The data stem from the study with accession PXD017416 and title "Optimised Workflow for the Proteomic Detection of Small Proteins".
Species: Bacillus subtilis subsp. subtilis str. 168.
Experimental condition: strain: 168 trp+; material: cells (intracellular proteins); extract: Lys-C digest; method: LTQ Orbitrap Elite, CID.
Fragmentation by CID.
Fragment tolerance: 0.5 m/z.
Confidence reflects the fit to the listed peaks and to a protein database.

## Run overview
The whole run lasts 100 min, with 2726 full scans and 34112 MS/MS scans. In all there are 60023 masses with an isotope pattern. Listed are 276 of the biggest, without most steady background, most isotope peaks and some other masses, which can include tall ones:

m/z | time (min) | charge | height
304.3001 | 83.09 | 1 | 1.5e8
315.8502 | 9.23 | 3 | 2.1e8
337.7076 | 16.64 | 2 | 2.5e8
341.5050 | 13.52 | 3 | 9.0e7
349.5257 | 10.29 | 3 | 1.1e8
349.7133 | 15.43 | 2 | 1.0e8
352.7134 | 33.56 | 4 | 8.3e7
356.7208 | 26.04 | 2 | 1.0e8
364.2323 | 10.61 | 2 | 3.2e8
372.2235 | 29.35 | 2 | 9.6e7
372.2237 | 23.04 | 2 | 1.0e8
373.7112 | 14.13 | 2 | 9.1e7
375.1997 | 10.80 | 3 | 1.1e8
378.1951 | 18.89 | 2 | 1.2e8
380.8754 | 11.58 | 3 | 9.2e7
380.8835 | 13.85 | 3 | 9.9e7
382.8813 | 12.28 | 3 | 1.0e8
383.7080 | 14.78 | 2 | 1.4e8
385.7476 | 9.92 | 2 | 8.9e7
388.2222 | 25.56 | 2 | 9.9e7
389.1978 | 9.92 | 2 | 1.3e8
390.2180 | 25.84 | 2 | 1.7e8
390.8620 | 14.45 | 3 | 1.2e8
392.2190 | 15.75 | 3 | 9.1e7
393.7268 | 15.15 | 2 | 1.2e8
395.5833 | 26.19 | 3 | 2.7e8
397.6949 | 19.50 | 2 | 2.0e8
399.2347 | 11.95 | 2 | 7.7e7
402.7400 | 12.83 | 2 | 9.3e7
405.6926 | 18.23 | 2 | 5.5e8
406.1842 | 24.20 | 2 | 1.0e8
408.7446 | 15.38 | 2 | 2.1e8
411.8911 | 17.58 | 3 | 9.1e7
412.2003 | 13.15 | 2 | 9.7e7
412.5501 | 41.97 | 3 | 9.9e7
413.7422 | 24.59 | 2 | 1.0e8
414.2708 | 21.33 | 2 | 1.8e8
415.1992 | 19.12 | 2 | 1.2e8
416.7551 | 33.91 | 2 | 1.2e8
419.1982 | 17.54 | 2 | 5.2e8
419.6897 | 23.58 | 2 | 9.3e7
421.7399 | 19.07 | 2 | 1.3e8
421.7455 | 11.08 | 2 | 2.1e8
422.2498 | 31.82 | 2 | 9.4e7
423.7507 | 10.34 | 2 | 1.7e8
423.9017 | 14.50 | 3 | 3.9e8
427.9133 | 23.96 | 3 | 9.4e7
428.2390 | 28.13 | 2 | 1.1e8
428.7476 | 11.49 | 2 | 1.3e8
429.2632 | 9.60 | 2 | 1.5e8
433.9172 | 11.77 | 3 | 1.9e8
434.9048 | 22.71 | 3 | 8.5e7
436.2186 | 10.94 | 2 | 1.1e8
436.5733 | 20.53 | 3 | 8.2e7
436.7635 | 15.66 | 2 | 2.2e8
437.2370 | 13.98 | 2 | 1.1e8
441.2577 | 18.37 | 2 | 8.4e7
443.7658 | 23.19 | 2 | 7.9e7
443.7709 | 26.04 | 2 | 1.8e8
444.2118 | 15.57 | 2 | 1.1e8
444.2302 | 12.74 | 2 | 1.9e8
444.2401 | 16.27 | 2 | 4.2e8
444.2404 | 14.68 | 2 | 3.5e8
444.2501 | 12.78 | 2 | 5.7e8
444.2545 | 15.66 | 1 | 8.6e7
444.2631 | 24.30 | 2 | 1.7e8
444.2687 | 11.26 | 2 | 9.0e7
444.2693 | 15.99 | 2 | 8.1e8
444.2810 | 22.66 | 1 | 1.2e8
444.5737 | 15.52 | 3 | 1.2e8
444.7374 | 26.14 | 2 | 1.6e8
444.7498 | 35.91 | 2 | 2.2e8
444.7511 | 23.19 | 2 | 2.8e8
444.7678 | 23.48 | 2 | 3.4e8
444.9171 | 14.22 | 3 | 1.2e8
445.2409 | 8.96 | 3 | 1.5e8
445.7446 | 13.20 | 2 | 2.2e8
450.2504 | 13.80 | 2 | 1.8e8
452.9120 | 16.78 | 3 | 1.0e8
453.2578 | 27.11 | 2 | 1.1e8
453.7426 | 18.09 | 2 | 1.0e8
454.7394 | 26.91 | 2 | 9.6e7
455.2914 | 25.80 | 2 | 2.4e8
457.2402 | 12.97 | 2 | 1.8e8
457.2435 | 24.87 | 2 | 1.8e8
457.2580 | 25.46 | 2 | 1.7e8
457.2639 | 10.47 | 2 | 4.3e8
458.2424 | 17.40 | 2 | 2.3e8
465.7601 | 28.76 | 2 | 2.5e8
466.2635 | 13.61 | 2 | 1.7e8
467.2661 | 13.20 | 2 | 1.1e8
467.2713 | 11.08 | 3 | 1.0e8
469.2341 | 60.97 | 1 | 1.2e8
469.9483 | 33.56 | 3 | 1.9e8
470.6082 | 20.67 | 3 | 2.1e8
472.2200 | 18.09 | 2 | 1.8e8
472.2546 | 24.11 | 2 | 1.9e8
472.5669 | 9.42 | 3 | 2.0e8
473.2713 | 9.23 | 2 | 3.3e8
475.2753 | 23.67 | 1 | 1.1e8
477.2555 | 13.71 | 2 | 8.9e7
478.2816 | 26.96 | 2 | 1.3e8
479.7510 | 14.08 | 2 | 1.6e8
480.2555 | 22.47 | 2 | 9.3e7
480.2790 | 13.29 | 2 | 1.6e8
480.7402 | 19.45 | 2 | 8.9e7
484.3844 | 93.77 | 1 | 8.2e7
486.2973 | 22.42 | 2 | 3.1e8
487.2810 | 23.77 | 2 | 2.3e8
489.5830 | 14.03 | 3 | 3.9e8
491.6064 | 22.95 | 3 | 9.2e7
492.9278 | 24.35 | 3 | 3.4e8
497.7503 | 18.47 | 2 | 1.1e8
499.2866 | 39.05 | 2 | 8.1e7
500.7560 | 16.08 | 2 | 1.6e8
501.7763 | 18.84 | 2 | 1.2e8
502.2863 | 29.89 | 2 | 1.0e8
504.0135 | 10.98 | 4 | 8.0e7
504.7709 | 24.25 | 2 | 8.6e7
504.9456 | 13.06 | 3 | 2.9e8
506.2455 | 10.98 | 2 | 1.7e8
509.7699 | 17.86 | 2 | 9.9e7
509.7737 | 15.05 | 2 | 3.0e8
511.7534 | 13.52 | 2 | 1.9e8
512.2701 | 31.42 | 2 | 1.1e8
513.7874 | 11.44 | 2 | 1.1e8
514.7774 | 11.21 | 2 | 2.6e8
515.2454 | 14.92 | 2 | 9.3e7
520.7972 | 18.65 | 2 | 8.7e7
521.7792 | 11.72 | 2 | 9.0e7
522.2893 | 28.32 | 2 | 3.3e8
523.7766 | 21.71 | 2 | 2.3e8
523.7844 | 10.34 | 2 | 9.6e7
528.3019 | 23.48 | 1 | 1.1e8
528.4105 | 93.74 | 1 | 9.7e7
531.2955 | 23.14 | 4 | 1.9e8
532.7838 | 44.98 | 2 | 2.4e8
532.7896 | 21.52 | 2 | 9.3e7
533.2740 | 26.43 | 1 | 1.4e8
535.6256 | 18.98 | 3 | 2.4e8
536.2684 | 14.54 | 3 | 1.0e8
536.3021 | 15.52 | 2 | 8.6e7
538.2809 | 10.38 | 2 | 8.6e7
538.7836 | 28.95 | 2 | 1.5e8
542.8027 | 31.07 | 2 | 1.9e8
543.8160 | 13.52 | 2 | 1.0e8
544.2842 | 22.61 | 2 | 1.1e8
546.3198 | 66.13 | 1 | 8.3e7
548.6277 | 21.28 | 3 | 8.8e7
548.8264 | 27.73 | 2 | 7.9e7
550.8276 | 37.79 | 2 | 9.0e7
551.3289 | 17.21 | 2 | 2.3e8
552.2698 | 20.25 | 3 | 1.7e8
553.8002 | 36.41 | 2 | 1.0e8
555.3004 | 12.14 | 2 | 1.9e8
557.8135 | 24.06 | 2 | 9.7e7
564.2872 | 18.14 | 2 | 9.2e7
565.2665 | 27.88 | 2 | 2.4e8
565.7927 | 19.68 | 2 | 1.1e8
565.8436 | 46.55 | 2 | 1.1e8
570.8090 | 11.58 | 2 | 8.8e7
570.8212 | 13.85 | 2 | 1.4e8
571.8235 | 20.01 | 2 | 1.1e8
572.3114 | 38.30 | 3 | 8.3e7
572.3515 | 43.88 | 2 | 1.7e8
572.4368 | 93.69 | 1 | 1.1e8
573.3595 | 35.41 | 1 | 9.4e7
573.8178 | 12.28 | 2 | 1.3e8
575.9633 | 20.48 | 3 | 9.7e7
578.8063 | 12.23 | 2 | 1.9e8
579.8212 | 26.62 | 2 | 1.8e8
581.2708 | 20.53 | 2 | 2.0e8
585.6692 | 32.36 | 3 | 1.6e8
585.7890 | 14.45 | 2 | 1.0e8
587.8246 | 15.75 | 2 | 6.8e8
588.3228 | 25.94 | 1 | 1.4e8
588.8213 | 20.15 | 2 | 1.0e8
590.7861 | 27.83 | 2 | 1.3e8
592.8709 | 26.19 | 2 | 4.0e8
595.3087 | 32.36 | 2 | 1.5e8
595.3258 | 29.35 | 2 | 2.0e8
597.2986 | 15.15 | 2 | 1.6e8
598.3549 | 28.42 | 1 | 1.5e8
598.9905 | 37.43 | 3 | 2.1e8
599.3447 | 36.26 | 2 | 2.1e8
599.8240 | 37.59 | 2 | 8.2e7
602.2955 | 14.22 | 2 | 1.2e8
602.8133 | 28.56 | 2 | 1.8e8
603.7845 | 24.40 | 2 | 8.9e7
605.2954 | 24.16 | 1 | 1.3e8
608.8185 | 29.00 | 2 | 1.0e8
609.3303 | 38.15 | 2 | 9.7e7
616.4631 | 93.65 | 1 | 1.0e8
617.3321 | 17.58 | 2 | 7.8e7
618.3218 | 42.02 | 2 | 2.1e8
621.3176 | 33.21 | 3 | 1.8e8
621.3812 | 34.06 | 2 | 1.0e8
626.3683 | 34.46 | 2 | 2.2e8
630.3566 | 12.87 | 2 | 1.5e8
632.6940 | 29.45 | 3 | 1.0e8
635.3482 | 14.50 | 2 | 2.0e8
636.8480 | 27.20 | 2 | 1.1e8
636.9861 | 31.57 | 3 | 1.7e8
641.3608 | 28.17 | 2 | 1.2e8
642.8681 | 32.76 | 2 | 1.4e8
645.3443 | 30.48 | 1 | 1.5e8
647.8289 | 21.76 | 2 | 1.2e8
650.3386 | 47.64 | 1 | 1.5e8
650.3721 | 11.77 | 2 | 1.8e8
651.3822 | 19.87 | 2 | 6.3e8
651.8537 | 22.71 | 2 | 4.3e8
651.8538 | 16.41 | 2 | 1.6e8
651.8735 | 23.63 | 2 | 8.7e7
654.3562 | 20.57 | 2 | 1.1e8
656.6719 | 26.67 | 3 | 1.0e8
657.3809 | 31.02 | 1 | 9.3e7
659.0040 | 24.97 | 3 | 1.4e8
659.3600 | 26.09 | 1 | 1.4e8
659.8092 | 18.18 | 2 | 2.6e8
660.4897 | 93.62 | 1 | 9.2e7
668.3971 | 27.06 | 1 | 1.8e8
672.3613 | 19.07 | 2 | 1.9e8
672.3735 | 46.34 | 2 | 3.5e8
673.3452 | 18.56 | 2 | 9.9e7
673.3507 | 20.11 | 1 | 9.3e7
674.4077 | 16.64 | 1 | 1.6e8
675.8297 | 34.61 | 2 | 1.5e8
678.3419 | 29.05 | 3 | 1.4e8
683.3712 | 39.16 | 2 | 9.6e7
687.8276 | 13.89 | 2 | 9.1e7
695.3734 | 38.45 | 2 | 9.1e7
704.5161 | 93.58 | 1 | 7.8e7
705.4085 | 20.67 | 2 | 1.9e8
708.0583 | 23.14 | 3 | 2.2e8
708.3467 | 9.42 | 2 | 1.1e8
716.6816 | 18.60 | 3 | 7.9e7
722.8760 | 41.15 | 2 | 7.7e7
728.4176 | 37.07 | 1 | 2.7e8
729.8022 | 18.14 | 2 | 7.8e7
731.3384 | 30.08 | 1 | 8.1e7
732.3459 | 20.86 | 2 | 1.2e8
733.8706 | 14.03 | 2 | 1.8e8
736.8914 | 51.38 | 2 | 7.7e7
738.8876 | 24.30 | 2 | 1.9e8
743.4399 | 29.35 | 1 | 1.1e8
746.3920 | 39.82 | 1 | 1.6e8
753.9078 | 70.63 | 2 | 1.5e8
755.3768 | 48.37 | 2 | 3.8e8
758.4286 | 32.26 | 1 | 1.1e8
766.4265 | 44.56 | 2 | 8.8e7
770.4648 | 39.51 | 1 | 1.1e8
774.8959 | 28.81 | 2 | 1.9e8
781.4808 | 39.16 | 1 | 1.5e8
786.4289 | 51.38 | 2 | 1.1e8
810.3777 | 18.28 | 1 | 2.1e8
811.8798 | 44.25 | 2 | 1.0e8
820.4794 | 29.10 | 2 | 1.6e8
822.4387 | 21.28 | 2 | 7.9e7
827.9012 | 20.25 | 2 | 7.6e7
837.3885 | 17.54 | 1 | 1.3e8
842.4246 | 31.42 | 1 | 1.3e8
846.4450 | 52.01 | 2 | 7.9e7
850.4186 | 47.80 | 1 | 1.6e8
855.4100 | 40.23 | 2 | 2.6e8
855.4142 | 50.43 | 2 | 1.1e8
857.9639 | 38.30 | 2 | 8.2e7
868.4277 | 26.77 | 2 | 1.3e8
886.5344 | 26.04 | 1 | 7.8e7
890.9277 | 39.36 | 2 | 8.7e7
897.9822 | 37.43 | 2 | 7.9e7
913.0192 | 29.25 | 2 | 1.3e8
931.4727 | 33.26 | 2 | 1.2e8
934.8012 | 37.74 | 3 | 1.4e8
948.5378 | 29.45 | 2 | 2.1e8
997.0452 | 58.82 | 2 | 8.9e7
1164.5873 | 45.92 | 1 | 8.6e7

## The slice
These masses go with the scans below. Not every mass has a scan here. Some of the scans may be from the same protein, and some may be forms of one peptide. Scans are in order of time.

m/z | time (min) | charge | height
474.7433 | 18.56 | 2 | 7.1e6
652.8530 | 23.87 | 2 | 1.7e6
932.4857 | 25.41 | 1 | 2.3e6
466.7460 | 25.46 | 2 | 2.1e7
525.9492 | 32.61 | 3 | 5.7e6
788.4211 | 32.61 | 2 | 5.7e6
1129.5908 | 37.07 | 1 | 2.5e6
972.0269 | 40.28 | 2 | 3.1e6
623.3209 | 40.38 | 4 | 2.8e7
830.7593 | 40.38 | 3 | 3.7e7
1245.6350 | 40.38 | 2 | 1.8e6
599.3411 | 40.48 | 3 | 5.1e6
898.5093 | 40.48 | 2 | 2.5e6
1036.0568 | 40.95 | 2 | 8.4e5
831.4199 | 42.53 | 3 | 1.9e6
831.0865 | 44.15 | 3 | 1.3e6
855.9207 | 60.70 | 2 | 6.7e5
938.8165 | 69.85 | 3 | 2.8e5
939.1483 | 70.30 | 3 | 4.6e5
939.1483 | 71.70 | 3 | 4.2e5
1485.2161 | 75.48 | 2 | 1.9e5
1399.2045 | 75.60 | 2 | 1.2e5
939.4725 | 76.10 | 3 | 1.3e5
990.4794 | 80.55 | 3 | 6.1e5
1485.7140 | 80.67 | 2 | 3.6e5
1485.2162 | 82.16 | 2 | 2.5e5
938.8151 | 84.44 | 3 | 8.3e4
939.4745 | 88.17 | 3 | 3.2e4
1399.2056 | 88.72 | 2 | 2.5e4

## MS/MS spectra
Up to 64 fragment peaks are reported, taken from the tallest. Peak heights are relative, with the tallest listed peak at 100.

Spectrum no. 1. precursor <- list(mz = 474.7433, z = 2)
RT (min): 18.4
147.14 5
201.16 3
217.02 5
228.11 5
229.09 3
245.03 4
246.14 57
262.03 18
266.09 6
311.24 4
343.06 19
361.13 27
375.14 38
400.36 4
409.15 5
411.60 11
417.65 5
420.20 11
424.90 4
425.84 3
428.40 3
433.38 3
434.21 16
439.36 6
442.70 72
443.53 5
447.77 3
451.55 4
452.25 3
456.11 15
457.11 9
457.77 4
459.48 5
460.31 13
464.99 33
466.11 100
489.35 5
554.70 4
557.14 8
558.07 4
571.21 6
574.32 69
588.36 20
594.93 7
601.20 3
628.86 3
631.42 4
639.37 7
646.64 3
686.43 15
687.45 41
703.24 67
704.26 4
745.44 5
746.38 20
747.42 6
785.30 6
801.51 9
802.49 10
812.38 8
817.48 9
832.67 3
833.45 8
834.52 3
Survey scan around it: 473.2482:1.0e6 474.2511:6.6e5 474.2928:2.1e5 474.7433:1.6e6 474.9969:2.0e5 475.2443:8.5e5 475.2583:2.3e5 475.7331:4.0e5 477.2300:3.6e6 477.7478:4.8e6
Sequence: M(+15.99)NINVDVK (prob. 99%)
Explained peaks: 147.14 y1+, 228.11 y2-H2O+, 245.03 b2-NH3+, 246.14 y2+, 262.03 b2+, 343.06 y3-H2O+, 361.13 y3+, 375.14 b3+, 460.31 y4+, 466.11 precursor-H2O++, 489.35 b4+, 571.21 b5-NH3+, 574.32 y5+, 588.36 b5+, 687.45 y6+, 703.24 b6+, 704.26 b6+ isotope, 785.30 b7-NH3+, 801.51 y7+, 802.49 b7+

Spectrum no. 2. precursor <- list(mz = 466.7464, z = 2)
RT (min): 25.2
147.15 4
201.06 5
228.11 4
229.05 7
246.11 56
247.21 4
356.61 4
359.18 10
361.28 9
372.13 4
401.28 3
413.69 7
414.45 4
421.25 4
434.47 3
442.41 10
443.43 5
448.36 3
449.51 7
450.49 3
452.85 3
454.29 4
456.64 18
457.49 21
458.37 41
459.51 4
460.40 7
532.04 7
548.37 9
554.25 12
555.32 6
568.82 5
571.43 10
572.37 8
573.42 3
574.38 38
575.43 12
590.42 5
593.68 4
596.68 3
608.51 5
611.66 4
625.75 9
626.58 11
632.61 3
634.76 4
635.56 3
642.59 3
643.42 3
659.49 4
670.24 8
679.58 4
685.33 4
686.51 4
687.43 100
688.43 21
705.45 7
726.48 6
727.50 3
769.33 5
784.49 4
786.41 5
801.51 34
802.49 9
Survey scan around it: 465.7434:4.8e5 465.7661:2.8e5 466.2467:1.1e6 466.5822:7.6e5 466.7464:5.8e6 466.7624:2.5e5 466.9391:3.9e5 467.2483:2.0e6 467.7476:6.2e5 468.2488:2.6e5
Compared with scan 1, this peptide measures about 15.99 Da lighter. Recurring here: that scan's y1+, y3+, y4+, y5+, y6+ and y7+. Shifted by that mass: scan 1's b2+ to 246.11, b3+ to 359.18, b5+ to 572.37, b7+ to 786.41.
Sequence: MNINVDVK (prob. 99%)
Explained peaks: 147.15 y1+, 228.11 b2-H2O+, 229.05 b2-NH3+, 246.11 b2+, 359.18 b3+, 361.28 y3+, 442.41 y4-H2O+, 460.40 y4+, 554.25 b5-H2O+, 572.37 b5+, 573.42 b5+ isotope, 574.38 y5+, 575.43 y5+ isotope, 687.43 y6+, 688.43 y6+ isotope, 769.33 b7-NH3+, 784.49 y7-NH3+, 786.41 b7+, 801.51 y7+, 802.49 y7+ isotope

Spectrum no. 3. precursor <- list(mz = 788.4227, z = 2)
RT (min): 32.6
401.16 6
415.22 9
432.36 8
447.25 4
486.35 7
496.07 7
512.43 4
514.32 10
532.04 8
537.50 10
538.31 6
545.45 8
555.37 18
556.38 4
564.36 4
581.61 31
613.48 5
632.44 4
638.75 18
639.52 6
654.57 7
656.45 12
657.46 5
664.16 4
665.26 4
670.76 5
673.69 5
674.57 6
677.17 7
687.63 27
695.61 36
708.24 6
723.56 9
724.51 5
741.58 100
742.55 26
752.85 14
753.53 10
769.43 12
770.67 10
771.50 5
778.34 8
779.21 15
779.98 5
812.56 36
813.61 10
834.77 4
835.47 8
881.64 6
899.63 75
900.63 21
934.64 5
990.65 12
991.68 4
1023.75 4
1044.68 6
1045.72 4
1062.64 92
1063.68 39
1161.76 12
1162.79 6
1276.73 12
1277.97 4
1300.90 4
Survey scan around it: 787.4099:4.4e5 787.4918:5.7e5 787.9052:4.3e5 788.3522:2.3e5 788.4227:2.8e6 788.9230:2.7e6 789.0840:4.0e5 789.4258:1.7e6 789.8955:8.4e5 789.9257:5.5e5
Sequence: GEIDVYSAPVLREK (prob. 99%)
Explained peaks: 415.22 b4+, 432.36 y3+, 486.35 a5+, 514.32 b5+, 532.04 y9++, 545.45 y4+, 581.61 y10++, 695.61 y12++, 723.56 y6-H2O+, 741.58 y6+, 742.55 y6+ isotope, 812.56 y7+, 813.61 y7+ isotope, 835.47 b8+, 881.64 y8-H2O+, 899.63 y8+, 900.63 y8+ isotope, 1044.68 y9-H2O+, 1062.64 y9+, 1063.68 y9+ isotope, 1161.76 y10+, 1162.79 y10+ isotope, 1276.73 y11+

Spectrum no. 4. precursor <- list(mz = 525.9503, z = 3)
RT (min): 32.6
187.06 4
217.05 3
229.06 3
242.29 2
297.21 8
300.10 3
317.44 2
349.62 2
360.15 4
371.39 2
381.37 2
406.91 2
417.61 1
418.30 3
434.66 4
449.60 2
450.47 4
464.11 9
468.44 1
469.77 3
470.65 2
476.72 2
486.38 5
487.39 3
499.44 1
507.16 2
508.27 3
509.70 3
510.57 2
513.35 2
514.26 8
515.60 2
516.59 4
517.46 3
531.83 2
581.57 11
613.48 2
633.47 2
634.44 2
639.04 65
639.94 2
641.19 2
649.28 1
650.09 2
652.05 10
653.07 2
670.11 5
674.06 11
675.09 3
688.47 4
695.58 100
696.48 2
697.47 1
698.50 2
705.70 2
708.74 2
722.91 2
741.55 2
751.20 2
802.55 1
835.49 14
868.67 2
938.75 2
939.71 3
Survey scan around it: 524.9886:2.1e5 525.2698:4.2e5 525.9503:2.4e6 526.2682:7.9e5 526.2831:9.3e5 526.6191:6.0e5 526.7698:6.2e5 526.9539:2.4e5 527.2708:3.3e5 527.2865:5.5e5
Same neutral mass as scan 3, at another charge and at about the same time. Shared peaks include scan 3's b5+, b8+, y9++, y10++ and y12++.
Sequence: GEIDVYSAPVLREK (prob. 99%)
Explained peaks: 187.06 b2+, 300.10 b3+, 371.39 y6++, 418.30 b8++, 450.47 y8++, 464.11 y12+++, 514.26 b5+, 531.83 y9++, 581.57 y10++, 639.04 y11++, 695.58 y12++, 835.49 b8+

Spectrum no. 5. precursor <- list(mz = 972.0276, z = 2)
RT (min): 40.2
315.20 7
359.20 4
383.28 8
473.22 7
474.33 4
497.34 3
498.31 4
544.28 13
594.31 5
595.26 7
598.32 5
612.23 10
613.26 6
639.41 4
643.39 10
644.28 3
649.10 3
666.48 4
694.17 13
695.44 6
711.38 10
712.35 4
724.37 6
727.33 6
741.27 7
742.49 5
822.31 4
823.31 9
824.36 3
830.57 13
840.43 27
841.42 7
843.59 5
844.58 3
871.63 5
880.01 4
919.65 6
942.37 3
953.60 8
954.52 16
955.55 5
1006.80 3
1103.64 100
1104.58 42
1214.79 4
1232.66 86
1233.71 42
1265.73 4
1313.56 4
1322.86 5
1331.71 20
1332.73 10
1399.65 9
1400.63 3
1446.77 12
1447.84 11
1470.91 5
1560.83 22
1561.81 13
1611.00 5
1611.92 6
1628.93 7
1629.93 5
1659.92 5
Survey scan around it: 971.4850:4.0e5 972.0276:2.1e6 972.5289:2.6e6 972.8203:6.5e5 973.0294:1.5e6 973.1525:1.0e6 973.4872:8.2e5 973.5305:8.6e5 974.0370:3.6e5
Sequence: AIVVNDVEPYTVVAGTPAK (prob. 99%)
Explained peaks: 315.20 y3+, 383.28 b4+, 473.22 y5+, 497.34 b5+, 544.28 y6+, 594.31 b6-H2O+, 595.26 b6-NH3+, 612.23 b6+, 643.39 y7+, 644.28 y7+ isotope, 666.48 y13++, 711.38 b7+, 712.35 b7+ isotope, 742.49 y8+, 823.31 b8-NH3+, 824.36 b8-NH3+ isotope, 830.57 y16++, 840.43 b8+, 841.42 b8+ isotope, 843.59 y9+, 844.58 y9+ isotope, 880.01 y17++, 1103.64 y11+, 1104.58 y11+ isotope, 1232.66 y12+, 1233.71 y12+ isotope, 1331.71 y13+, 1332.73 y13+ isotope, 1399.65 b13+, 1400.63 b13+ isotope, 1446.77 y14+, 1447.84 y14+ isotope, 1470.91 b14+, 1560.83 y15+, 1561.81 y15+ isotope, 1611.92 b16-NH3+, 1628.93 b16+, 1629.93 b16+ isotope, 1659.92 y16+

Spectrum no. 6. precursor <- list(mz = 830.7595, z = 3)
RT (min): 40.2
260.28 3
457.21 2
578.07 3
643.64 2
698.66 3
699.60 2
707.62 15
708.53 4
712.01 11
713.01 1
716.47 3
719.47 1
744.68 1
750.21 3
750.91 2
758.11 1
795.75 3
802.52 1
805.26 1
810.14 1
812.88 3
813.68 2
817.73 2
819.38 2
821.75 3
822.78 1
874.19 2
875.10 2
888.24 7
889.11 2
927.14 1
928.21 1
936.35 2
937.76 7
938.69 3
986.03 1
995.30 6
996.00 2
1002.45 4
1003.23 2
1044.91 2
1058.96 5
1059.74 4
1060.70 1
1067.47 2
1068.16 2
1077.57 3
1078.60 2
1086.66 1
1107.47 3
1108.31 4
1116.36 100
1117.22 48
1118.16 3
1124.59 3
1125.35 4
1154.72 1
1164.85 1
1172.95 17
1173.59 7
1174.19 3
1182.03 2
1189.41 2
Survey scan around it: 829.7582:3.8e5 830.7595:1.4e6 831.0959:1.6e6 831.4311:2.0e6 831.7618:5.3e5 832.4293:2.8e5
Sequence: IEDYVVENDRRNSAIPMLDLK (prob. 99%)
Explained peaks: 260.28 y2+, 707.62 y12++, 712.01 y18+++, 716.47 y6+, 888.24 b15++, 1067.47 y18++, 1077.57 b9+, 1078.60 b9+ isotope, 1116.36 b19++, 1124.59 y19++, 1172.95 b20++

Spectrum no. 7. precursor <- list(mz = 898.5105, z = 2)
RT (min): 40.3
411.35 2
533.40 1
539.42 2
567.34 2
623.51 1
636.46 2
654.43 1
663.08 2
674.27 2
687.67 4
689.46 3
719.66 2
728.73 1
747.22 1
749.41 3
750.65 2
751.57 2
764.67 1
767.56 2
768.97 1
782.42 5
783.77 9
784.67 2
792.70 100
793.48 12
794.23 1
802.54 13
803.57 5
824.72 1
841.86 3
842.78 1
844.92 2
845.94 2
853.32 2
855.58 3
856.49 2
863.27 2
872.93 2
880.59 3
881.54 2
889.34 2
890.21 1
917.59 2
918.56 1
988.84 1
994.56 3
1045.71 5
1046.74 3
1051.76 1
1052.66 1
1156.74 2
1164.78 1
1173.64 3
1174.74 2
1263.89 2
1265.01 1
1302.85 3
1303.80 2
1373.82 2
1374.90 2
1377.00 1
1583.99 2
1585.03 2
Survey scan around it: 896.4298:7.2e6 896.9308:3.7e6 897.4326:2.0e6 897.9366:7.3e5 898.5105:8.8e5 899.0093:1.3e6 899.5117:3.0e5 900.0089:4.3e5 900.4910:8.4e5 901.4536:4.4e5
Sequence: LVPLAEQGADLRIC(+57.02)LK (prob. 99%)
Explained peaks: 687.67 y12++, 689.46 y5+, 783.77 y14-H2O++, 792.70 y14++, 802.54 y6+, 803.57 y6+ isotope, 917.59 y7+, 918.56 y7+ isotope, 994.56 b10+, 1045.71 y9+, 1046.74 y9+ isotope, 1156.74 y10-NH3+, 1173.64 y10+, 1174.74 y10+ isotope, 1263.89 b12+, 1265.01 b12+ isotope, 1302.85 y11+, 1303.80 y11+ isotope, 1583.99 y14+, 1585.03 y14+ isotope

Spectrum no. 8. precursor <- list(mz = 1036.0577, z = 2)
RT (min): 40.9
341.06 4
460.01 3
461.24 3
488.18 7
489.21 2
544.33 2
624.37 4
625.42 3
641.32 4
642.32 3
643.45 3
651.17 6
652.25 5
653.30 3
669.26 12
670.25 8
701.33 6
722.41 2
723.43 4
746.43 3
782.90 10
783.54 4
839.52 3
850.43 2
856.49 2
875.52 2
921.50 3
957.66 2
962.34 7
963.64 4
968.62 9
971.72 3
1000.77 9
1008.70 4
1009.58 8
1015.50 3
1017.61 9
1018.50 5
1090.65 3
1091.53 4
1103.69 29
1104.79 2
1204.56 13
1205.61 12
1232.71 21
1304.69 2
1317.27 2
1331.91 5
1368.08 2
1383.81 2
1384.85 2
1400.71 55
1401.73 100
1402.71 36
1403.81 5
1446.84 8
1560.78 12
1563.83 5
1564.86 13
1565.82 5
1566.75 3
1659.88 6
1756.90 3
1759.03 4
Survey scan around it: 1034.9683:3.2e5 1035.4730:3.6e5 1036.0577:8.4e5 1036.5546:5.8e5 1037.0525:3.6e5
Compared with scan 5, this peptide measures about 128.06 Da heavier. The peaks in common include scan 5's y6+, y7+, y11+, y12+, y13+, y14+, y15+ and y16+. Shifted by that mass: that scan's b7+ to 839.52 (b9+ here), b8+ to 968.62 (b10+ here), b16+ to 1756.90 (b18+ here).
Sequence: AGAIVVNDVEPYTVVAGTPAK (prob. 99%)
Explained peaks: 544.33 y6+, 643.45 y7+, 722.41 b8-H2O+, 723.43 b8-NH3+, 839.52 b9+, 968.62 b10+, 1000.77 y20++, 1103.69 y11+, 1104.79 y11+ isotope, 1232.71 y12+, 1331.91 y13+, 1446.84 y14+, 1560.78 y15+, 1659.88 y16+, 1756.90 b18+, 1759.03 y17+

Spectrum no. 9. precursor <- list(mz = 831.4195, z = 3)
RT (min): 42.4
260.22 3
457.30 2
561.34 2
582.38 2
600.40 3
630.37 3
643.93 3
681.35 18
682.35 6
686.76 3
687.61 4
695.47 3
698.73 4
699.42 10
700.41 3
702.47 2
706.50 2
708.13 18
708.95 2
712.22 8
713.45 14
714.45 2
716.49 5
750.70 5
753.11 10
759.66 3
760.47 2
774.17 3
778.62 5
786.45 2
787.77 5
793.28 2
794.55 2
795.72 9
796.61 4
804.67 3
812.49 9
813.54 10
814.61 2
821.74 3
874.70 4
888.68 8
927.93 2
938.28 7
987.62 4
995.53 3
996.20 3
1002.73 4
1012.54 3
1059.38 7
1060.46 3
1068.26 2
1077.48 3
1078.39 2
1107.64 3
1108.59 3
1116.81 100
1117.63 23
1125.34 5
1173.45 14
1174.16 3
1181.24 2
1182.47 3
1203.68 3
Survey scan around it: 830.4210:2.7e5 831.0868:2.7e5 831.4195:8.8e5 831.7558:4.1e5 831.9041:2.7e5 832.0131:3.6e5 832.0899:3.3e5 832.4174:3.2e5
Sequence: IEDYVVENDRRN(+0.98)SAIPMLDLK selected as M+1 (prob. 50%) / IEDYVVEN(+0.98)DRRN(+0.98)SAIPMLDLK (prob. 20%)
Explained peaks for the first candidate: 260.22 y2+, 695.47 b11++, 699.42 y6-NH3+ or y12-NH3++, 708.13 y12++, 712.22 y18+++, 716.49 y6+, 753.11 b12++, 812.49 y7-NH3+, 813.54 y14-H2O++, 888.68 b15++, 987.62 y9+, 1077.48 b9+, 1116.81 b19++, 1173.45 b20++

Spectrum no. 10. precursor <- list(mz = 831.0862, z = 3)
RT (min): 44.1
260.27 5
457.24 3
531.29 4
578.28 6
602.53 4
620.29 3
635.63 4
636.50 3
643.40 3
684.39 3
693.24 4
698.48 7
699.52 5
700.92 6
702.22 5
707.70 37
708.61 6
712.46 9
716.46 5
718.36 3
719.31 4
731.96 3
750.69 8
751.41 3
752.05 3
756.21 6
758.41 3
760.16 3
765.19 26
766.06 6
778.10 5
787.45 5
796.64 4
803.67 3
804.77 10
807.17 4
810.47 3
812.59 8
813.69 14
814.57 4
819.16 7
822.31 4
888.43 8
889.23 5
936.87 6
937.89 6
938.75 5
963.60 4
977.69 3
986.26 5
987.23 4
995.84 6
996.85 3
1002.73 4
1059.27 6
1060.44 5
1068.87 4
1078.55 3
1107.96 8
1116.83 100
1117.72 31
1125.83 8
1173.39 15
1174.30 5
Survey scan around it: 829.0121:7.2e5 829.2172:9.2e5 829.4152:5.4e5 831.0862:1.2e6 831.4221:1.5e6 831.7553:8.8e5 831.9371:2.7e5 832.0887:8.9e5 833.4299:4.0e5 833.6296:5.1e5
Relative to scan 6, the neutral mass is about 0.98 Da heavier. Recurring here: scan 6's b15++, b19++, b20++, y2+, y6+, y12++ and y18+++.
Sequence: IEDYVVEN(+0.98)DRRNSAIPMLDLK (prob. 65%) / IEDYVVENDRRN(+0.98)SAIPMLDLK (prob. 25%)
Explained peaks for the first candidate: 260.27 y2+, 620.29 b5+, 707.70 y12++, 712.46 y18+++, 716.46 y6+, 719.31 b6+, 750.69 y19+++, 765.19 y13++, 813.69 y14-H2O++, 888.43 b15++, 986.26 y17++, 1078.55 b9+, 1116.83 b19++, 1173.39 b20++

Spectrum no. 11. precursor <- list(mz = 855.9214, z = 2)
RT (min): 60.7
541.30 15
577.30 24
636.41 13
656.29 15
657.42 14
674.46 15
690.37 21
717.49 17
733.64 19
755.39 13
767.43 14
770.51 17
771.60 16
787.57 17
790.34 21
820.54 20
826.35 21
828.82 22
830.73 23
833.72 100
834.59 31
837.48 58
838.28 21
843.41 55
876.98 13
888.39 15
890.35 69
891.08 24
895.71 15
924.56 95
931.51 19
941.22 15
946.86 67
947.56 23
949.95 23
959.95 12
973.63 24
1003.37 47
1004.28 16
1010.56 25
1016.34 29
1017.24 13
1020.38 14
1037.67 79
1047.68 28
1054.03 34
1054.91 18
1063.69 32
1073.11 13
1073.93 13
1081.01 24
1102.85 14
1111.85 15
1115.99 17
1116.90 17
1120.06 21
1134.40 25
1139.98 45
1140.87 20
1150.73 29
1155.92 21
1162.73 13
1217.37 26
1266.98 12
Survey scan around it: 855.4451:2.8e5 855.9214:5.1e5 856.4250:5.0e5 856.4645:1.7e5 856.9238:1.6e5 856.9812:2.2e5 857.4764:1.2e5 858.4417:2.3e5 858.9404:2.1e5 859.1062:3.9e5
Sequence: MDANEIISFIQNSTK (prob. 99%)
Explained peaks: 577.30 y5+, 656.29 b6-H2O+, 674.46 b6+, 690.37 y6+, 837.48 y7+, 838.28 y7+ isotope, 924.56 y8+, 1037.67 y9+, 1150.73 y10+

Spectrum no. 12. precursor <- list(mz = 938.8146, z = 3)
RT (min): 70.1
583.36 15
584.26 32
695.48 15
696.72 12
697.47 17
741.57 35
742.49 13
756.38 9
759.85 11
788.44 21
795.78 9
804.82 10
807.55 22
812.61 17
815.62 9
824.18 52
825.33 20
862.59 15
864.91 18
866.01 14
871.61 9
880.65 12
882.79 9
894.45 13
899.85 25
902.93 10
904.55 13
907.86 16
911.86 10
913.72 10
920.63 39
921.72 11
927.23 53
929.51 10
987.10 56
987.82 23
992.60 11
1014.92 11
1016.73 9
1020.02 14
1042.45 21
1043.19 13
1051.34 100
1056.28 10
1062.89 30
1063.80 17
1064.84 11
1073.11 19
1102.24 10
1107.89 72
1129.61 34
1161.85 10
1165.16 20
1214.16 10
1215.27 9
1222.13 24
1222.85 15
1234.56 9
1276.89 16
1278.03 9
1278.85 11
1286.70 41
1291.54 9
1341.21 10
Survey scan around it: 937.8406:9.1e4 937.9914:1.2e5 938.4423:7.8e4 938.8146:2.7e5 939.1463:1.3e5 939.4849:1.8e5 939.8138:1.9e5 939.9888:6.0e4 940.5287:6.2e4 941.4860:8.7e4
Relative to scan 3, this peptide measures about 1238.59 Da heavier. Shared peaks include that scan's y6+, y7+, y8+, y9+, y10+ and y11+.
Sequence: QNENDIQVNIAGEIDVYSAPVLREK (prob. 99%)
Explained peaks: 583.36 b5-H2O+, 584.26 b5-NH3+, 695.48 y12++ or y19-H2O+++, 697.47 b6-NH3+, 741.57 y6+, 742.49 y6+ isotope, 812.61 y7+, 824.18 y15++, 880.65 y16++, 899.85 y8+, 987.10 y18++, 1051.34 y19++, 1062.89 y9+, 1063.80 y9+ isotope, 1107.89 y20++, 1161.85 y10+, 1276.89 y11+, 1278.03 y11+ isotope, 1286.70 y23++

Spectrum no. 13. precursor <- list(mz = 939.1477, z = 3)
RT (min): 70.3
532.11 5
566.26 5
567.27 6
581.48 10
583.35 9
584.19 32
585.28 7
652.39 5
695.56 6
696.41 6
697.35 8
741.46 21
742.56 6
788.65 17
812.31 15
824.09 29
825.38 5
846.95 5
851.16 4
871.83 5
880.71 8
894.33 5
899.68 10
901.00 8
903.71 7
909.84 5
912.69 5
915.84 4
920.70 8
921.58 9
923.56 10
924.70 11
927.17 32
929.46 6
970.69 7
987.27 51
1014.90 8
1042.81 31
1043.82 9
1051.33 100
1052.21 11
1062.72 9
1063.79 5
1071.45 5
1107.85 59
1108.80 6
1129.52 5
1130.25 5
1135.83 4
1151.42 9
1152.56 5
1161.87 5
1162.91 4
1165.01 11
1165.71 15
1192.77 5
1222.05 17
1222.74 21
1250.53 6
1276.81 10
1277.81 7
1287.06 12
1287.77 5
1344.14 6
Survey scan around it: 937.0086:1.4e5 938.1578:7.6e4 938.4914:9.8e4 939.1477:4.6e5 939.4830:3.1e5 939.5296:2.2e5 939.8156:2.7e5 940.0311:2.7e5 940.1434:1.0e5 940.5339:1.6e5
Sequence: QNENDIQVNIAGEIDVYSAPVLREK selected as M+1 (prob. 60%) / QNENDIQVN(+0.98)IAGEIDVYSAPVLREK (prob. 15%) / QNENDIQ(+0.98)VNIAGEIDVYSAPVLREK (prob. 10%)
Explained peaks for the first candidate: 581.48 y10++ or y16-H2O+++, 583.35 b5-H2O+, 696.41 b6-H2O+, 697.35 b6-NH3+, 741.46 y6+, 742.56 y6+ isotope, 788.65 y14++, 824.09 y15++, 880.71 y16++, 899.68 y8+, 923.56 b8-H2O+, 987.27 y18++, 1051.33 y19++, 1062.72 y9+, 1063.79 y9+ isotope, 1107.85 y20++, 1135.83 b21++, 1161.87 y10+, 1162.91 y10+ isotope, 1222.05 y22++, 1276.81 y11+, 1287.06 y23++

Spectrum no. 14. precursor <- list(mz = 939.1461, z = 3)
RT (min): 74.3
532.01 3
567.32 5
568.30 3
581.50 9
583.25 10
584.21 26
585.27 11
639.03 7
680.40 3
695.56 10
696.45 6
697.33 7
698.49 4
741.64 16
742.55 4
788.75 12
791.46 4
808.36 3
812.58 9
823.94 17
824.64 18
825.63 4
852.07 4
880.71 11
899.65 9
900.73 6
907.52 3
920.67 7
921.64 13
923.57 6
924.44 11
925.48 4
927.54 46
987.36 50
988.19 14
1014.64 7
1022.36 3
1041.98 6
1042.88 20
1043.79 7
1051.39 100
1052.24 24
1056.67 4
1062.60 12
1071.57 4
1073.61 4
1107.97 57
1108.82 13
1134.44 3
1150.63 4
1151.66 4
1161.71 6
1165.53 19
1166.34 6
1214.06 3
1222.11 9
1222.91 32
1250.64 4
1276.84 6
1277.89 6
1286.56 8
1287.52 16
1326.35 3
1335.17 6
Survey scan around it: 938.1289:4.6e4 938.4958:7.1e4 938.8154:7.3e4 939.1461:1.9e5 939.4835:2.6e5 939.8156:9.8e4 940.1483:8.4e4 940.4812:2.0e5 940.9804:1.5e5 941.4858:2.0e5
Sequence: QNENDIQVNIAGEIDVYSAPVLREK selected as M+1 (prob. 75%) / QNENDIQVN(+0.98)IAGEIDVYSAPVLREK (prob. 5%)
Explained peaks for the first candidate: 581.50 y10++ or y16-H2O+++, 583.25 b5-H2O+, 584.21 b5-NH3+, 585.27 b5-NH3+ isotope, 695.56 y12++, 697.33 b6-NH3+, 698.49 b6-NH3+ isotope, 741.64 y6+, 742.55 y6+ isotope, 788.75 y14++, 812.58 y7+, 823.94 y15++, 880.71 y16++, 899.65 y8+, 900.73 y8+ isotope, 923.57 b8-H2O+, 924.44 b8-NH3+, 925.48 b8-NH3+ isotope, 987.36 y18++, 1051.39 y19++, 1062.60 y9+, 1107.97 y20++, 1150.63 b10-H2O+, 1151.66 b10-NH3+, 1161.71 y10+, 1165.53 y21++, 1222.11 y22++, 1276.84 y11+, 1277.89 y11+ isotope

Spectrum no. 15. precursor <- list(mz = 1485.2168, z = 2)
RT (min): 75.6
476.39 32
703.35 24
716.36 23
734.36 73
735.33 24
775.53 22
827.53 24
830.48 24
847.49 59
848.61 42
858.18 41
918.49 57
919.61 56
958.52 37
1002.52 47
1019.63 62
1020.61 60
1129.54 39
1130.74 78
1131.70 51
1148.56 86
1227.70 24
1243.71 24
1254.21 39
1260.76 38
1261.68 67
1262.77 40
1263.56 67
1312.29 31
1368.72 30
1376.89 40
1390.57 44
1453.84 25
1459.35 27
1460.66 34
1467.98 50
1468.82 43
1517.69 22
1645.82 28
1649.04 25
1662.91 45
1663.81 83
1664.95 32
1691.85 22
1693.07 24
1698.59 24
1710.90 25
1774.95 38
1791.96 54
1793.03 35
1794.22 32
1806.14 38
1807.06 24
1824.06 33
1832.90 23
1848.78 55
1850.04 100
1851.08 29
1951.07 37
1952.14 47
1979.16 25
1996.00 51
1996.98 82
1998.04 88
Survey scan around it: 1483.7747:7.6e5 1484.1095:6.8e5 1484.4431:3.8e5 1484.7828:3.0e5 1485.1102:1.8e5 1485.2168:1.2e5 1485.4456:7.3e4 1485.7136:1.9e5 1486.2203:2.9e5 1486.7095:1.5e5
Sequence: AFINGNTGVVFGEWSEIQ(+0.98)TAIEENQSK (prob. 95%)
Explained peaks: 476.39 y4+, 716.36 y6-H2O+, 734.36 y6+, 735.33 y6+ isotope, 775.53 b8+, 830.48 y7-NH3+, 847.49 y7+, 848.61 y7+ isotope, 918.49 y8+, 1019.63 y9+, 1148.56 y10+, 1243.71 y11-H2O+, 1261.68 y11+, 1262.77 y11+ isotope, 1390.57 y12+, 1645.82 y14-H2O+, 1663.81 y14+, 1664.95 y14+ isotope, 1691.85 b16-NH3+, 1832.90 y16-NH3+, 1850.04 y16+, 1851.08 y16+ isotope, 1951.07 b18+, 1952.14 b18+ isotope, 1996.98 y17+, 1998.04 y17+ isotope

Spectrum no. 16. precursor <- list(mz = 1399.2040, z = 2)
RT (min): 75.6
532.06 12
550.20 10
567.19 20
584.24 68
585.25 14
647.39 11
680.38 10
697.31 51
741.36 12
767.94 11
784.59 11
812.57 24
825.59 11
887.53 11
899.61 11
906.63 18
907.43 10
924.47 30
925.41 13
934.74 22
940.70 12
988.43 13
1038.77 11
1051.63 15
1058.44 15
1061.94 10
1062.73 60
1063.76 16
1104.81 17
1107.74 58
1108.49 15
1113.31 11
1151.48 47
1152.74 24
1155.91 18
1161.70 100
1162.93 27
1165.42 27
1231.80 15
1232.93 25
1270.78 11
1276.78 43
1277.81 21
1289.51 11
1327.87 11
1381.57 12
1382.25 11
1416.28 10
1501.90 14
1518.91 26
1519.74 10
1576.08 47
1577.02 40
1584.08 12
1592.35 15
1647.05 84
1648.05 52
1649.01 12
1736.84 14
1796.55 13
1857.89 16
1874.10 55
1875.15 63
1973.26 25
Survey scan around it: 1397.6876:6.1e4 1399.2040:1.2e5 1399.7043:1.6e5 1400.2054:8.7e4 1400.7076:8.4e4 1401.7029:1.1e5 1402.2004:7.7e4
Compared with scan 12, this peptide measures about 17.03 Da lighter. Shared peaks include that scan's y7+, y8+, y9+, y10+, y11+ and y20++.
Sequence: (-17.03)-QNENDIQVNIAGEIDVYSAPVLREK (prob. 99%)
Explained peaks: 567.19 b5-NH3+, 584.24 b5+, 585.25 b5+ isotope, 680.38 b6-NH3+, 697.31 b6+, 812.57 y7+, 899.61 y8+, 906.63 b8-H2O+, 924.47 b8+, 925.41 b8+ isotope, 1062.73 y9+, 1063.76 y9+ isotope, 1107.74 y20++, 1151.48 b10+, 1161.70 y10+, 1165.42 y21++, 1276.78 y11+, 1277.81 y11+ isotope, 1501.90 y13-NH3+, 1518.91 y13+, 1519.74 y13+ isotope, 1576.08 y14+, 1577.02 y14+ isotope, 1647.05 y15+, 1648.05 y15+ isotope, 1874.10 y17+, 1875.15 y17+ isotope, 1973.26 y18+

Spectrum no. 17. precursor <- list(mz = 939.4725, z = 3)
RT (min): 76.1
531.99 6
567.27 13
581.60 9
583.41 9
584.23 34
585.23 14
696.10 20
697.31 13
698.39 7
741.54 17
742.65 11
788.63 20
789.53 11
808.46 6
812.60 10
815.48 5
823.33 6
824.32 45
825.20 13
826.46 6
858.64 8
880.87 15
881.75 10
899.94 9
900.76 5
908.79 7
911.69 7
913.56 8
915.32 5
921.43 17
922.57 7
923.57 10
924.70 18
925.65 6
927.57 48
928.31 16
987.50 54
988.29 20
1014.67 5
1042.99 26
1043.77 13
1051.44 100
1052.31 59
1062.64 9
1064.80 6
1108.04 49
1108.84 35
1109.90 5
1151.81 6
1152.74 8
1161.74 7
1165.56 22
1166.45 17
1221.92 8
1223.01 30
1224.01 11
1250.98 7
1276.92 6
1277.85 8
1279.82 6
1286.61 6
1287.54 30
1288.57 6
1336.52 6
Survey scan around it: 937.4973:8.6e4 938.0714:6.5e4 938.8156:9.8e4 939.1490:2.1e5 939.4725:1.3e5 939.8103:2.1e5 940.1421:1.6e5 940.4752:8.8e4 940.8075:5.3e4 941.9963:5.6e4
Sequence: QNENDIQVN(+0.98)IAGEIDVYSAPVLREK selected as M+1 (prob. 55%) / QNEN(+0.98)DIQVN(+0.98)IAGEIDVYSAPVLREK (prob. 10%) / QNENDIQ(+0.98)VNIAGEIDVYSAPVLREK selected as M+1 (prob. 10%) / Q(+0.98)NENDIQVN(+0.98)IAGEIDVYSAPVLREK (prob. 5%)
Explained peaks for the first candidate: 531.99 y9++, 581.60 y10++ or y16-H2O+++, 584.23 b5-NH3+, 585.23 b5-NH3+ isotope, 741.54 y6+, 742.65 y6+ isotope, 788.63 y14++, 812.60 y7+, 824.32 y15++ or b7-H2O+, 858.64 y23+++, 880.87 y16++, 987.50 y18++, 1051.44 y19++, 1062.64 y9+, 1108.04 y20++, 1161.74 y10+, 1165.56 y21++, 1223.01 y22++, 1287.54 y23++

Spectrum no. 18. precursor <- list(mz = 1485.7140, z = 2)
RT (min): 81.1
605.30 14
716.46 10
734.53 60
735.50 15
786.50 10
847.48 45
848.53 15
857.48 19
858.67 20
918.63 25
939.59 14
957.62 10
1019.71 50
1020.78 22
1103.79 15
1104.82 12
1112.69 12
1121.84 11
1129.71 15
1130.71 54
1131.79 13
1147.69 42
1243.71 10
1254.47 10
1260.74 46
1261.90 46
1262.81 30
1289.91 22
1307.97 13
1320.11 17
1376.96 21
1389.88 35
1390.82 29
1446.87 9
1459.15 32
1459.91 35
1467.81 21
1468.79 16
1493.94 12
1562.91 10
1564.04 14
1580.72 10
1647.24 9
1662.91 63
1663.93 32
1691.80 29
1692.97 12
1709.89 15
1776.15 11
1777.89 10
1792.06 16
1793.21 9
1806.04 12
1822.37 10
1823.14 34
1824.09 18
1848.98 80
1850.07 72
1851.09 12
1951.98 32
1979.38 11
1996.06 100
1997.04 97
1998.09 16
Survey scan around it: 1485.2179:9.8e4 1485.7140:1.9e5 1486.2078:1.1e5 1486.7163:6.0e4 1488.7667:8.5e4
Sequence: AFINGN(+0.98)TGVVFGEWSEIQTAIEENQSK selected as M+1 (prob. 90%)
Explained peaks: 605.30 y5+, 716.46 y6-H2O+, 734.53 y6+, 735.50 y6+ isotope, 847.48 y7+, 848.53 y7+ isotope, 857.48 b9-H2O+, 858.67 b9-NH3+, 918.63 y8+, 957.62 b10-NH3+, 1019.71 y9+, 1020.78 y9+ isotope, 1103.79 b11-H2O+, 1104.82 b11-H2O+ isotope, 1121.84 b11+, 1129.71 y10-H2O+, 1130.71 y10-NH3+, 1131.79 y10-NH3+ isotope, 1147.69 y10+, 1243.71 y11-NH3+, 1260.74 y11+, 1307.97 b13+, 1320.11 y24++, 1389.88 y12+, 1390.82 y12+ isotope, 1493.94 b14+, 1562.91 b15-H2O+, 1580.72 b15+, 1662.91 y14+, 1663.93 y14+ isotope, 1691.80 b16-H2O+, 1692.97 b16-H2O+ isotope, 1709.89 b16+, 1792.06 y15+, 1793.21 y15+ isotope, 1806.04 b17-NH3+, 1823.14 b17+, 1824.09 b17+ isotope, 1848.98 y16+, 1850.07 y16+ isotope, 1996.06 y17+, 1997.04 y17+ isotope

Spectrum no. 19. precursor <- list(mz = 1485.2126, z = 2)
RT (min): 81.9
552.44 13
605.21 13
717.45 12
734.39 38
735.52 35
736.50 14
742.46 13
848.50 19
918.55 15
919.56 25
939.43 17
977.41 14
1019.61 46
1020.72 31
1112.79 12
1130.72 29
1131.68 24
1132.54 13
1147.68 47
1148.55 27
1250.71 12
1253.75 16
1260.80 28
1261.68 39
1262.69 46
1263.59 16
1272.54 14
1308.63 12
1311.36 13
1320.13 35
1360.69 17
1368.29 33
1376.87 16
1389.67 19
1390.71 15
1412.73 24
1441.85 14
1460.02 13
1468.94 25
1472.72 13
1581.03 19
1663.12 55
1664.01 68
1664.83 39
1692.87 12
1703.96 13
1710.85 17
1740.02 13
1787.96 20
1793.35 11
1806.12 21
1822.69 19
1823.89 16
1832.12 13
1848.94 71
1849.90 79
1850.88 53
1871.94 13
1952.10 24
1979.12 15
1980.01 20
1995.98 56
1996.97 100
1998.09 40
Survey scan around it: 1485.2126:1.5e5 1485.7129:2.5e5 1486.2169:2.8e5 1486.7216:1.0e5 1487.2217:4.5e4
Same precursor as scan 15, but 6 min later. A modification may sit on another residue here, which would move the fragments between the two sites. Shared peaks include that scan's y6+, y8+ and y9+.
Sequence: AFIN(+0.98)GNTGVVFGEWSEIQTAIEENQSK (prob. 60%) / AFINGN(+0.98)TGVVFGEWSEIQTAIEENQSK (prob. 30%)
Explained peaks for the first candidate: 717.45 y6-NH3+, 734.39 y6+, 918.55 y8+, 1019.61 y9+, 1020.72 y9+ isotope, 1130.72 y10-NH3+, 1131.68 y10-NH3+ isotope, 1147.68 y10+, 1148.55 y10+ isotope, 1260.80 y11+, 1389.67 y12+, 1390.71 y12+ isotope, 1663.12 y14+, 1664.01 y14+ isotope, 1692.87 b16-NH3+, 1848.94 y16+, 1849.90 y16+ isotope, 1995.98 y17+

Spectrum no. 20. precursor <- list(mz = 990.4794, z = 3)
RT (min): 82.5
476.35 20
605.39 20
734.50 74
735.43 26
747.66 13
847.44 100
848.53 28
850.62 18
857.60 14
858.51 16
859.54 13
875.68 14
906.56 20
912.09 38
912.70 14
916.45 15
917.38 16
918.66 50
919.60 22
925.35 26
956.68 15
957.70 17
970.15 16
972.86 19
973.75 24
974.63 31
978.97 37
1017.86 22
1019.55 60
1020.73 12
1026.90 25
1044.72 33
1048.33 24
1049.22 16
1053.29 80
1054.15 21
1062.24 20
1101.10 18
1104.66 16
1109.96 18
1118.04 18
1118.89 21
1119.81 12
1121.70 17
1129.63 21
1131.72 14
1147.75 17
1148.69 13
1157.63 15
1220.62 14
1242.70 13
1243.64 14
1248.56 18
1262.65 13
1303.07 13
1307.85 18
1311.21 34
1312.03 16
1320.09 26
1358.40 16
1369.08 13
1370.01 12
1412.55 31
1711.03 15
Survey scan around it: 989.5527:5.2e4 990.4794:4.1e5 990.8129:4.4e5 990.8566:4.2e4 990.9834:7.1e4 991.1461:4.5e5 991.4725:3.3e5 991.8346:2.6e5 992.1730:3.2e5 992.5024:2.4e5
The same neutral mass as scan 15, at another charge, but 7 min later. A modification may sit on another residue here, which would move the fragments between the two sites. Recurring here: that scan's y4+, y6+, y7+, y8+ and y9+.
Sequence: AFIN(+0.98)GNTGVVFGEWSEIQTAIEENQSK (prob. 60%) / AFINGN(+0.98)TGVVFGEWSEIQTAIEENQSK (prob. 25%)
Explained peaks for the first candidate: 476.35 y4+, 605.39 y5+, 734.50 y6+, 735.43 y6+ isotope, 747.66 b14++, 847.44 y7+, 848.53 y7+ isotope, 857.60 b9-H2O+, 858.51 b9-NH3+, 912.09 b17++, 918.66 y8+, 919.60 y8+ isotope, 925.35 y16++, 974.63 b10+, 1019.55 y9+, 1020.73 y9+ isotope, 1026.90 b19++, 1048.33 y18++, 1053.29 b20-H2O++, 1062.24 b20++, 1104.66 b11-NH3+, 1118.89 b21++, 1121.70 b11+, 1129.63 y10-H2O+, 1147.75 y10+, 1148.69 y10+ isotope, 1242.70 y11-H2O+, 1307.85 b13+, 1320.09 y24++, 1369.08 b25++, 1412.55 b26++

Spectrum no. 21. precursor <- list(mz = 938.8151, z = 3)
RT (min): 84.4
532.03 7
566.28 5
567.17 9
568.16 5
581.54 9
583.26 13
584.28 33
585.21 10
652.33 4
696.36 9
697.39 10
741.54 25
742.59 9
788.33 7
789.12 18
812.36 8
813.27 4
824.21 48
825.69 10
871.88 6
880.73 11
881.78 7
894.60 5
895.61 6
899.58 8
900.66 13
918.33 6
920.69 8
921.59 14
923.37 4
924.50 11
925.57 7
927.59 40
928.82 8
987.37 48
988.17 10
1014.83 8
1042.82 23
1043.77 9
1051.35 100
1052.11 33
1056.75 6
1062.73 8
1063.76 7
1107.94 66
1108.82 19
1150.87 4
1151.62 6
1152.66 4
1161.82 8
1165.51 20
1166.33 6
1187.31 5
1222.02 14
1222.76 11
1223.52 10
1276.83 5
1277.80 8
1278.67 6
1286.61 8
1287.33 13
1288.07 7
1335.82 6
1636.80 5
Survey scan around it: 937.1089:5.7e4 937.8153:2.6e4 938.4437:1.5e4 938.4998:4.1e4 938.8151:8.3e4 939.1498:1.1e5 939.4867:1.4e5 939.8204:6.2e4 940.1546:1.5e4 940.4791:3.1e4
Same precursor as scan 12, but 14 min later. The peaks in common include that scan's y10+, y11+, y15++, y16++, y18++, y19++, y20++ and y23++.
Sequence: QNENDIQVNIAGEIDVYSAPVLREK (prob. 99%)
Explained peaks: 532.03 y9++, 581.54 y10++ or y16-H2O+++, 583.26 b5-H2O+, 584.28 b5-NH3+, 585.21 b5-NH3+ isotope, 696.36 b6-H2O+, 697.39 b6-NH3+, 741.54 y6+, 742.59 y6+ isotope, 788.33 y14++, 812.36 y7+, 813.27 y7+ isotope, 824.21 y15++, 880.73 y16++, 899.58 y8+, 923.37 b8-H2O+, 924.50 b8-NH3+, 925.57 b8-NH3+ isotope, 987.37 y18++, 1051.35 y19++, 1062.73 y9+, 1063.76 y9+ isotope, 1107.94 y20++, 1151.62 b10-NH3+, 1152.66 b10-NH3+ isotope, 1161.82 y10+, 1165.51 y21++, 1222.02 y22++, 1276.83 y11+, 1277.80 y23-H2O++, 1286.61 y23++, 1636.80 b15-NH3+

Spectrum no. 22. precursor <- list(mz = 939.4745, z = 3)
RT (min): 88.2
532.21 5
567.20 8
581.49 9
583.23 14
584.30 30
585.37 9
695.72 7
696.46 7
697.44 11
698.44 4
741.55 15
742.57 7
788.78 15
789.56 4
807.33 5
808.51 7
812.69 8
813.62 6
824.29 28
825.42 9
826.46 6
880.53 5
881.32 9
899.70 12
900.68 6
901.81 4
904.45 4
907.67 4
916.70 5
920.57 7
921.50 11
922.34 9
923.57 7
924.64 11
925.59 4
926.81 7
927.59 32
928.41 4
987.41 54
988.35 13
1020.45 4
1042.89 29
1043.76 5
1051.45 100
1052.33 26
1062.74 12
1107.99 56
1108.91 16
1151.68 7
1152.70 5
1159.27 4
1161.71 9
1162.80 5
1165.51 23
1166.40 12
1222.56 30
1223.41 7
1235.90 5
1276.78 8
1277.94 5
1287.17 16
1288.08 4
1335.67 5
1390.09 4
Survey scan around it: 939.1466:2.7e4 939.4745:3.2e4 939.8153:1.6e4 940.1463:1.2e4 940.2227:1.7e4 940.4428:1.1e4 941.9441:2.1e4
Sequence: QNENDIQ(+0.98)VNIAGEIDVYSAPVLREK selected as M+1 (prob. 90%)
Explained peaks: 581.49 y10++ or y16-H2O+++, 583.23 b5-H2O+, 584.30 b5-NH3+, 585.37 b5-NH3+ isotope, 696.46 b6-H2O+, 697.44 b6-NH3+, 698.44 b6-NH3+ isotope, 741.55 y6+, 742.57 y6+ isotope, 788.78 y14++, 812.69 y7+, 824.29 y15++, 880.53 y16++, 899.70 y8+, 900.68 y8+ isotope, 924.64 b8-H2O+, 987.41 y18++, 1042.89 y19-H2O++, 1051.45 y19++, 1062.74 y9+, 1107.99 y20++, 1151.68 b10-H2O+, 1161.71 y10+, 1162.80 y10+ isotope, 1222.56 y22++ or b11-H2O+, 1276.78 y11+, 1277.94 y11+ isotope, 1287.17 y23++

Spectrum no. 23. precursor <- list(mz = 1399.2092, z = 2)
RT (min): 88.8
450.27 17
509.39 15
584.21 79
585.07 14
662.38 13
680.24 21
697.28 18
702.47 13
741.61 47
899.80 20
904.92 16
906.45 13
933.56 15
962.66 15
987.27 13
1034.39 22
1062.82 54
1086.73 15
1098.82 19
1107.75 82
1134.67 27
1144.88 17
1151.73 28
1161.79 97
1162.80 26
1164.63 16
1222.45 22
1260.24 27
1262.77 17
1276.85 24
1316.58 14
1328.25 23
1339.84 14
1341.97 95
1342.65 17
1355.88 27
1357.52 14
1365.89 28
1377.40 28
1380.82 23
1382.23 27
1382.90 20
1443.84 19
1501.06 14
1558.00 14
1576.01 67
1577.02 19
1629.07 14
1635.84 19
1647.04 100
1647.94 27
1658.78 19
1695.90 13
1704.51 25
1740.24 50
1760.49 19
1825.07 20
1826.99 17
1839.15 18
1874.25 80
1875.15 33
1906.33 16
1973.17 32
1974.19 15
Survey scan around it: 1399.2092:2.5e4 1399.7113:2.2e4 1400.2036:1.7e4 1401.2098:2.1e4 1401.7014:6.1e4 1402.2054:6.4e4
Same precursor as scan 16, but 13 min later. The peaks in common include that scan's y9+, y10+, y11+, y14+, y15+, y17+, y18+ and y20++.
Sequence: (-17.03)-QNENDIQVNIAGEIDVYSAPVLREK (prob. 90%)
Explained peaks: 584.21 b5+, 585.07 b5+ isotope, 741.61 y6+, 899.80 y8+, 906.45 b8-H2O+, 987.27 y18++, 1062.82 y9+, 1107.75 y20++, 1134.67 b10-NH3+, 1144.88 y10-NH3+, 1151.73 b10+, 1161.79 y10+, 1162.80 y10+ isotope, 1222.45 y22++, 1262.77 b12-NH3+, 1276.85 y11+, 1380.82 a13+, 1558.00 y14-H2O+, 1576.01 y14+, 1577.02 y14+ isotope, 1629.07 y15-H2O+, 1647.04 y15+, 1647.94 y15+ isotope, 1874.25 y17+, 1875.15 y17+ isotope, 1973.17 y18+, 1974.19 y18+ isotope

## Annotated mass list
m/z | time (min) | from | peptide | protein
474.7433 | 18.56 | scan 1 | M(+15.99)NINVDVK | rsbV
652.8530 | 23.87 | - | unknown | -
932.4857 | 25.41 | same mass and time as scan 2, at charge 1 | MNINVDVK | rsbV
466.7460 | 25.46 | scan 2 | MNINVDVK | rsbV
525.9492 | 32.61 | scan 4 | GEIDVYSAPVLREK | rsbV
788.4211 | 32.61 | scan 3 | GEIDVYSAPVLREK | rsbV
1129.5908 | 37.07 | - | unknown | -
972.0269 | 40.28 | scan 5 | AIVVNDVEPYTVVAGTPAK | dapH
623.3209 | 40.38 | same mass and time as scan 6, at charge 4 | IEDYVVENDRRNSAIPMLDLK | dapH
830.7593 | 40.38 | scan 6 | IEDYVVENDRRNSAIPMLDLK | dapH
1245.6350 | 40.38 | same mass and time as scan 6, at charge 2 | IEDYVVENDRRNSAIPMLDLK | dapH
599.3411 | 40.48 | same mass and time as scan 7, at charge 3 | LVPLAEQGADLRIC(+57.02)LK | rsbV
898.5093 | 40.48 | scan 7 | LVPLAEQGADLRIC(+57.02)LK | rsbV
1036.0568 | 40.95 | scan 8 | AGAIVVNDVEPYTVVAGTPAK | dapH
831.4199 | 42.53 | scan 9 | IEDYVVENDRRN(+0.98)SAIPMLDLK selected as M+1 (uncertain) | dapH, if the peptide is right
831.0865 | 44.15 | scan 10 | IEDYVVEN(+0.98)DRRNSAIPMLDLK (site uncertain) | dapH
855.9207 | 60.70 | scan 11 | MDANEIISFIQNSTK | dapH
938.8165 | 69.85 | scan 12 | QNENDIQVNIAGEIDVYSAPVLREK | rsbV
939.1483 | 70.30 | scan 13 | QNENDIQVNIAGEIDVYSAPVLREK selected as M+1 (modification uncertain) | rsbV
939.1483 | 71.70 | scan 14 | QNENDIQVNIAGEIDVYSAPVLREK selected as M+1 (uncertain) | rsbV, if the peptide is right
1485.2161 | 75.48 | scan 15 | AFINGNTGVVFGEWSEIQ(+0.98)TAIEENQSK | dapH
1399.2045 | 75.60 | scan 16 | (-17.03)-QNENDIQVNIAGEIDVYSAPVLREK | rsbV
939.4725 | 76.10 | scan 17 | QNENDIQVN(+0.98)IAGEIDVYSAPVLREK selected as M+1 (modification uncertain) | rsbV
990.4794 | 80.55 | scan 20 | AFIN(+0.98)GNTGVVFGEWSEIQTAIEENQSK (site uncertain) | dapH
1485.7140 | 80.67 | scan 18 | AFINGN(+0.98)TGVVFGEWSEIQTAIEENQSK selected as M+1 | dapH
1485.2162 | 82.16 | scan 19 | AFIN(+0.98)GNTGVVFGEWSEIQTAIEENQSK (uncertain) | dapH
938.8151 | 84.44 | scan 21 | QNENDIQVNIAGEIDVYSAPVLREK | rsbV
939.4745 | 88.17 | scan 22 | QNENDIQ(+0.98)VNIAGEIDVYSAPVLREK selected as M+1 | rsbV
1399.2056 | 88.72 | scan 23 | (-17.03)-QNENDIQVNIAGEIDVYSAPVLREK | rsbV

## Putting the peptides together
- Scans 1, 2, 3, 4, 7, 12, 13, 16, 17, 21, 22 and 23: 4 peptides of Anti-sigma-B factor antagonist (rsbV, P17903). These scans cover residues 1-49 of its 109 residues. Scan 14 may belong here too.
- Scans 5, 6, 8, 10, 11, 15, 18, 19 and 20: 5 peptides of 2,3,4,5-tetrahydropyridine-2,6-dicarboxylate N-acetyltransferase (dapH, O34981). These scans cover residues 4-18, 41-88 and 194-214 of its 236 residues. Scan 9 may belong here too.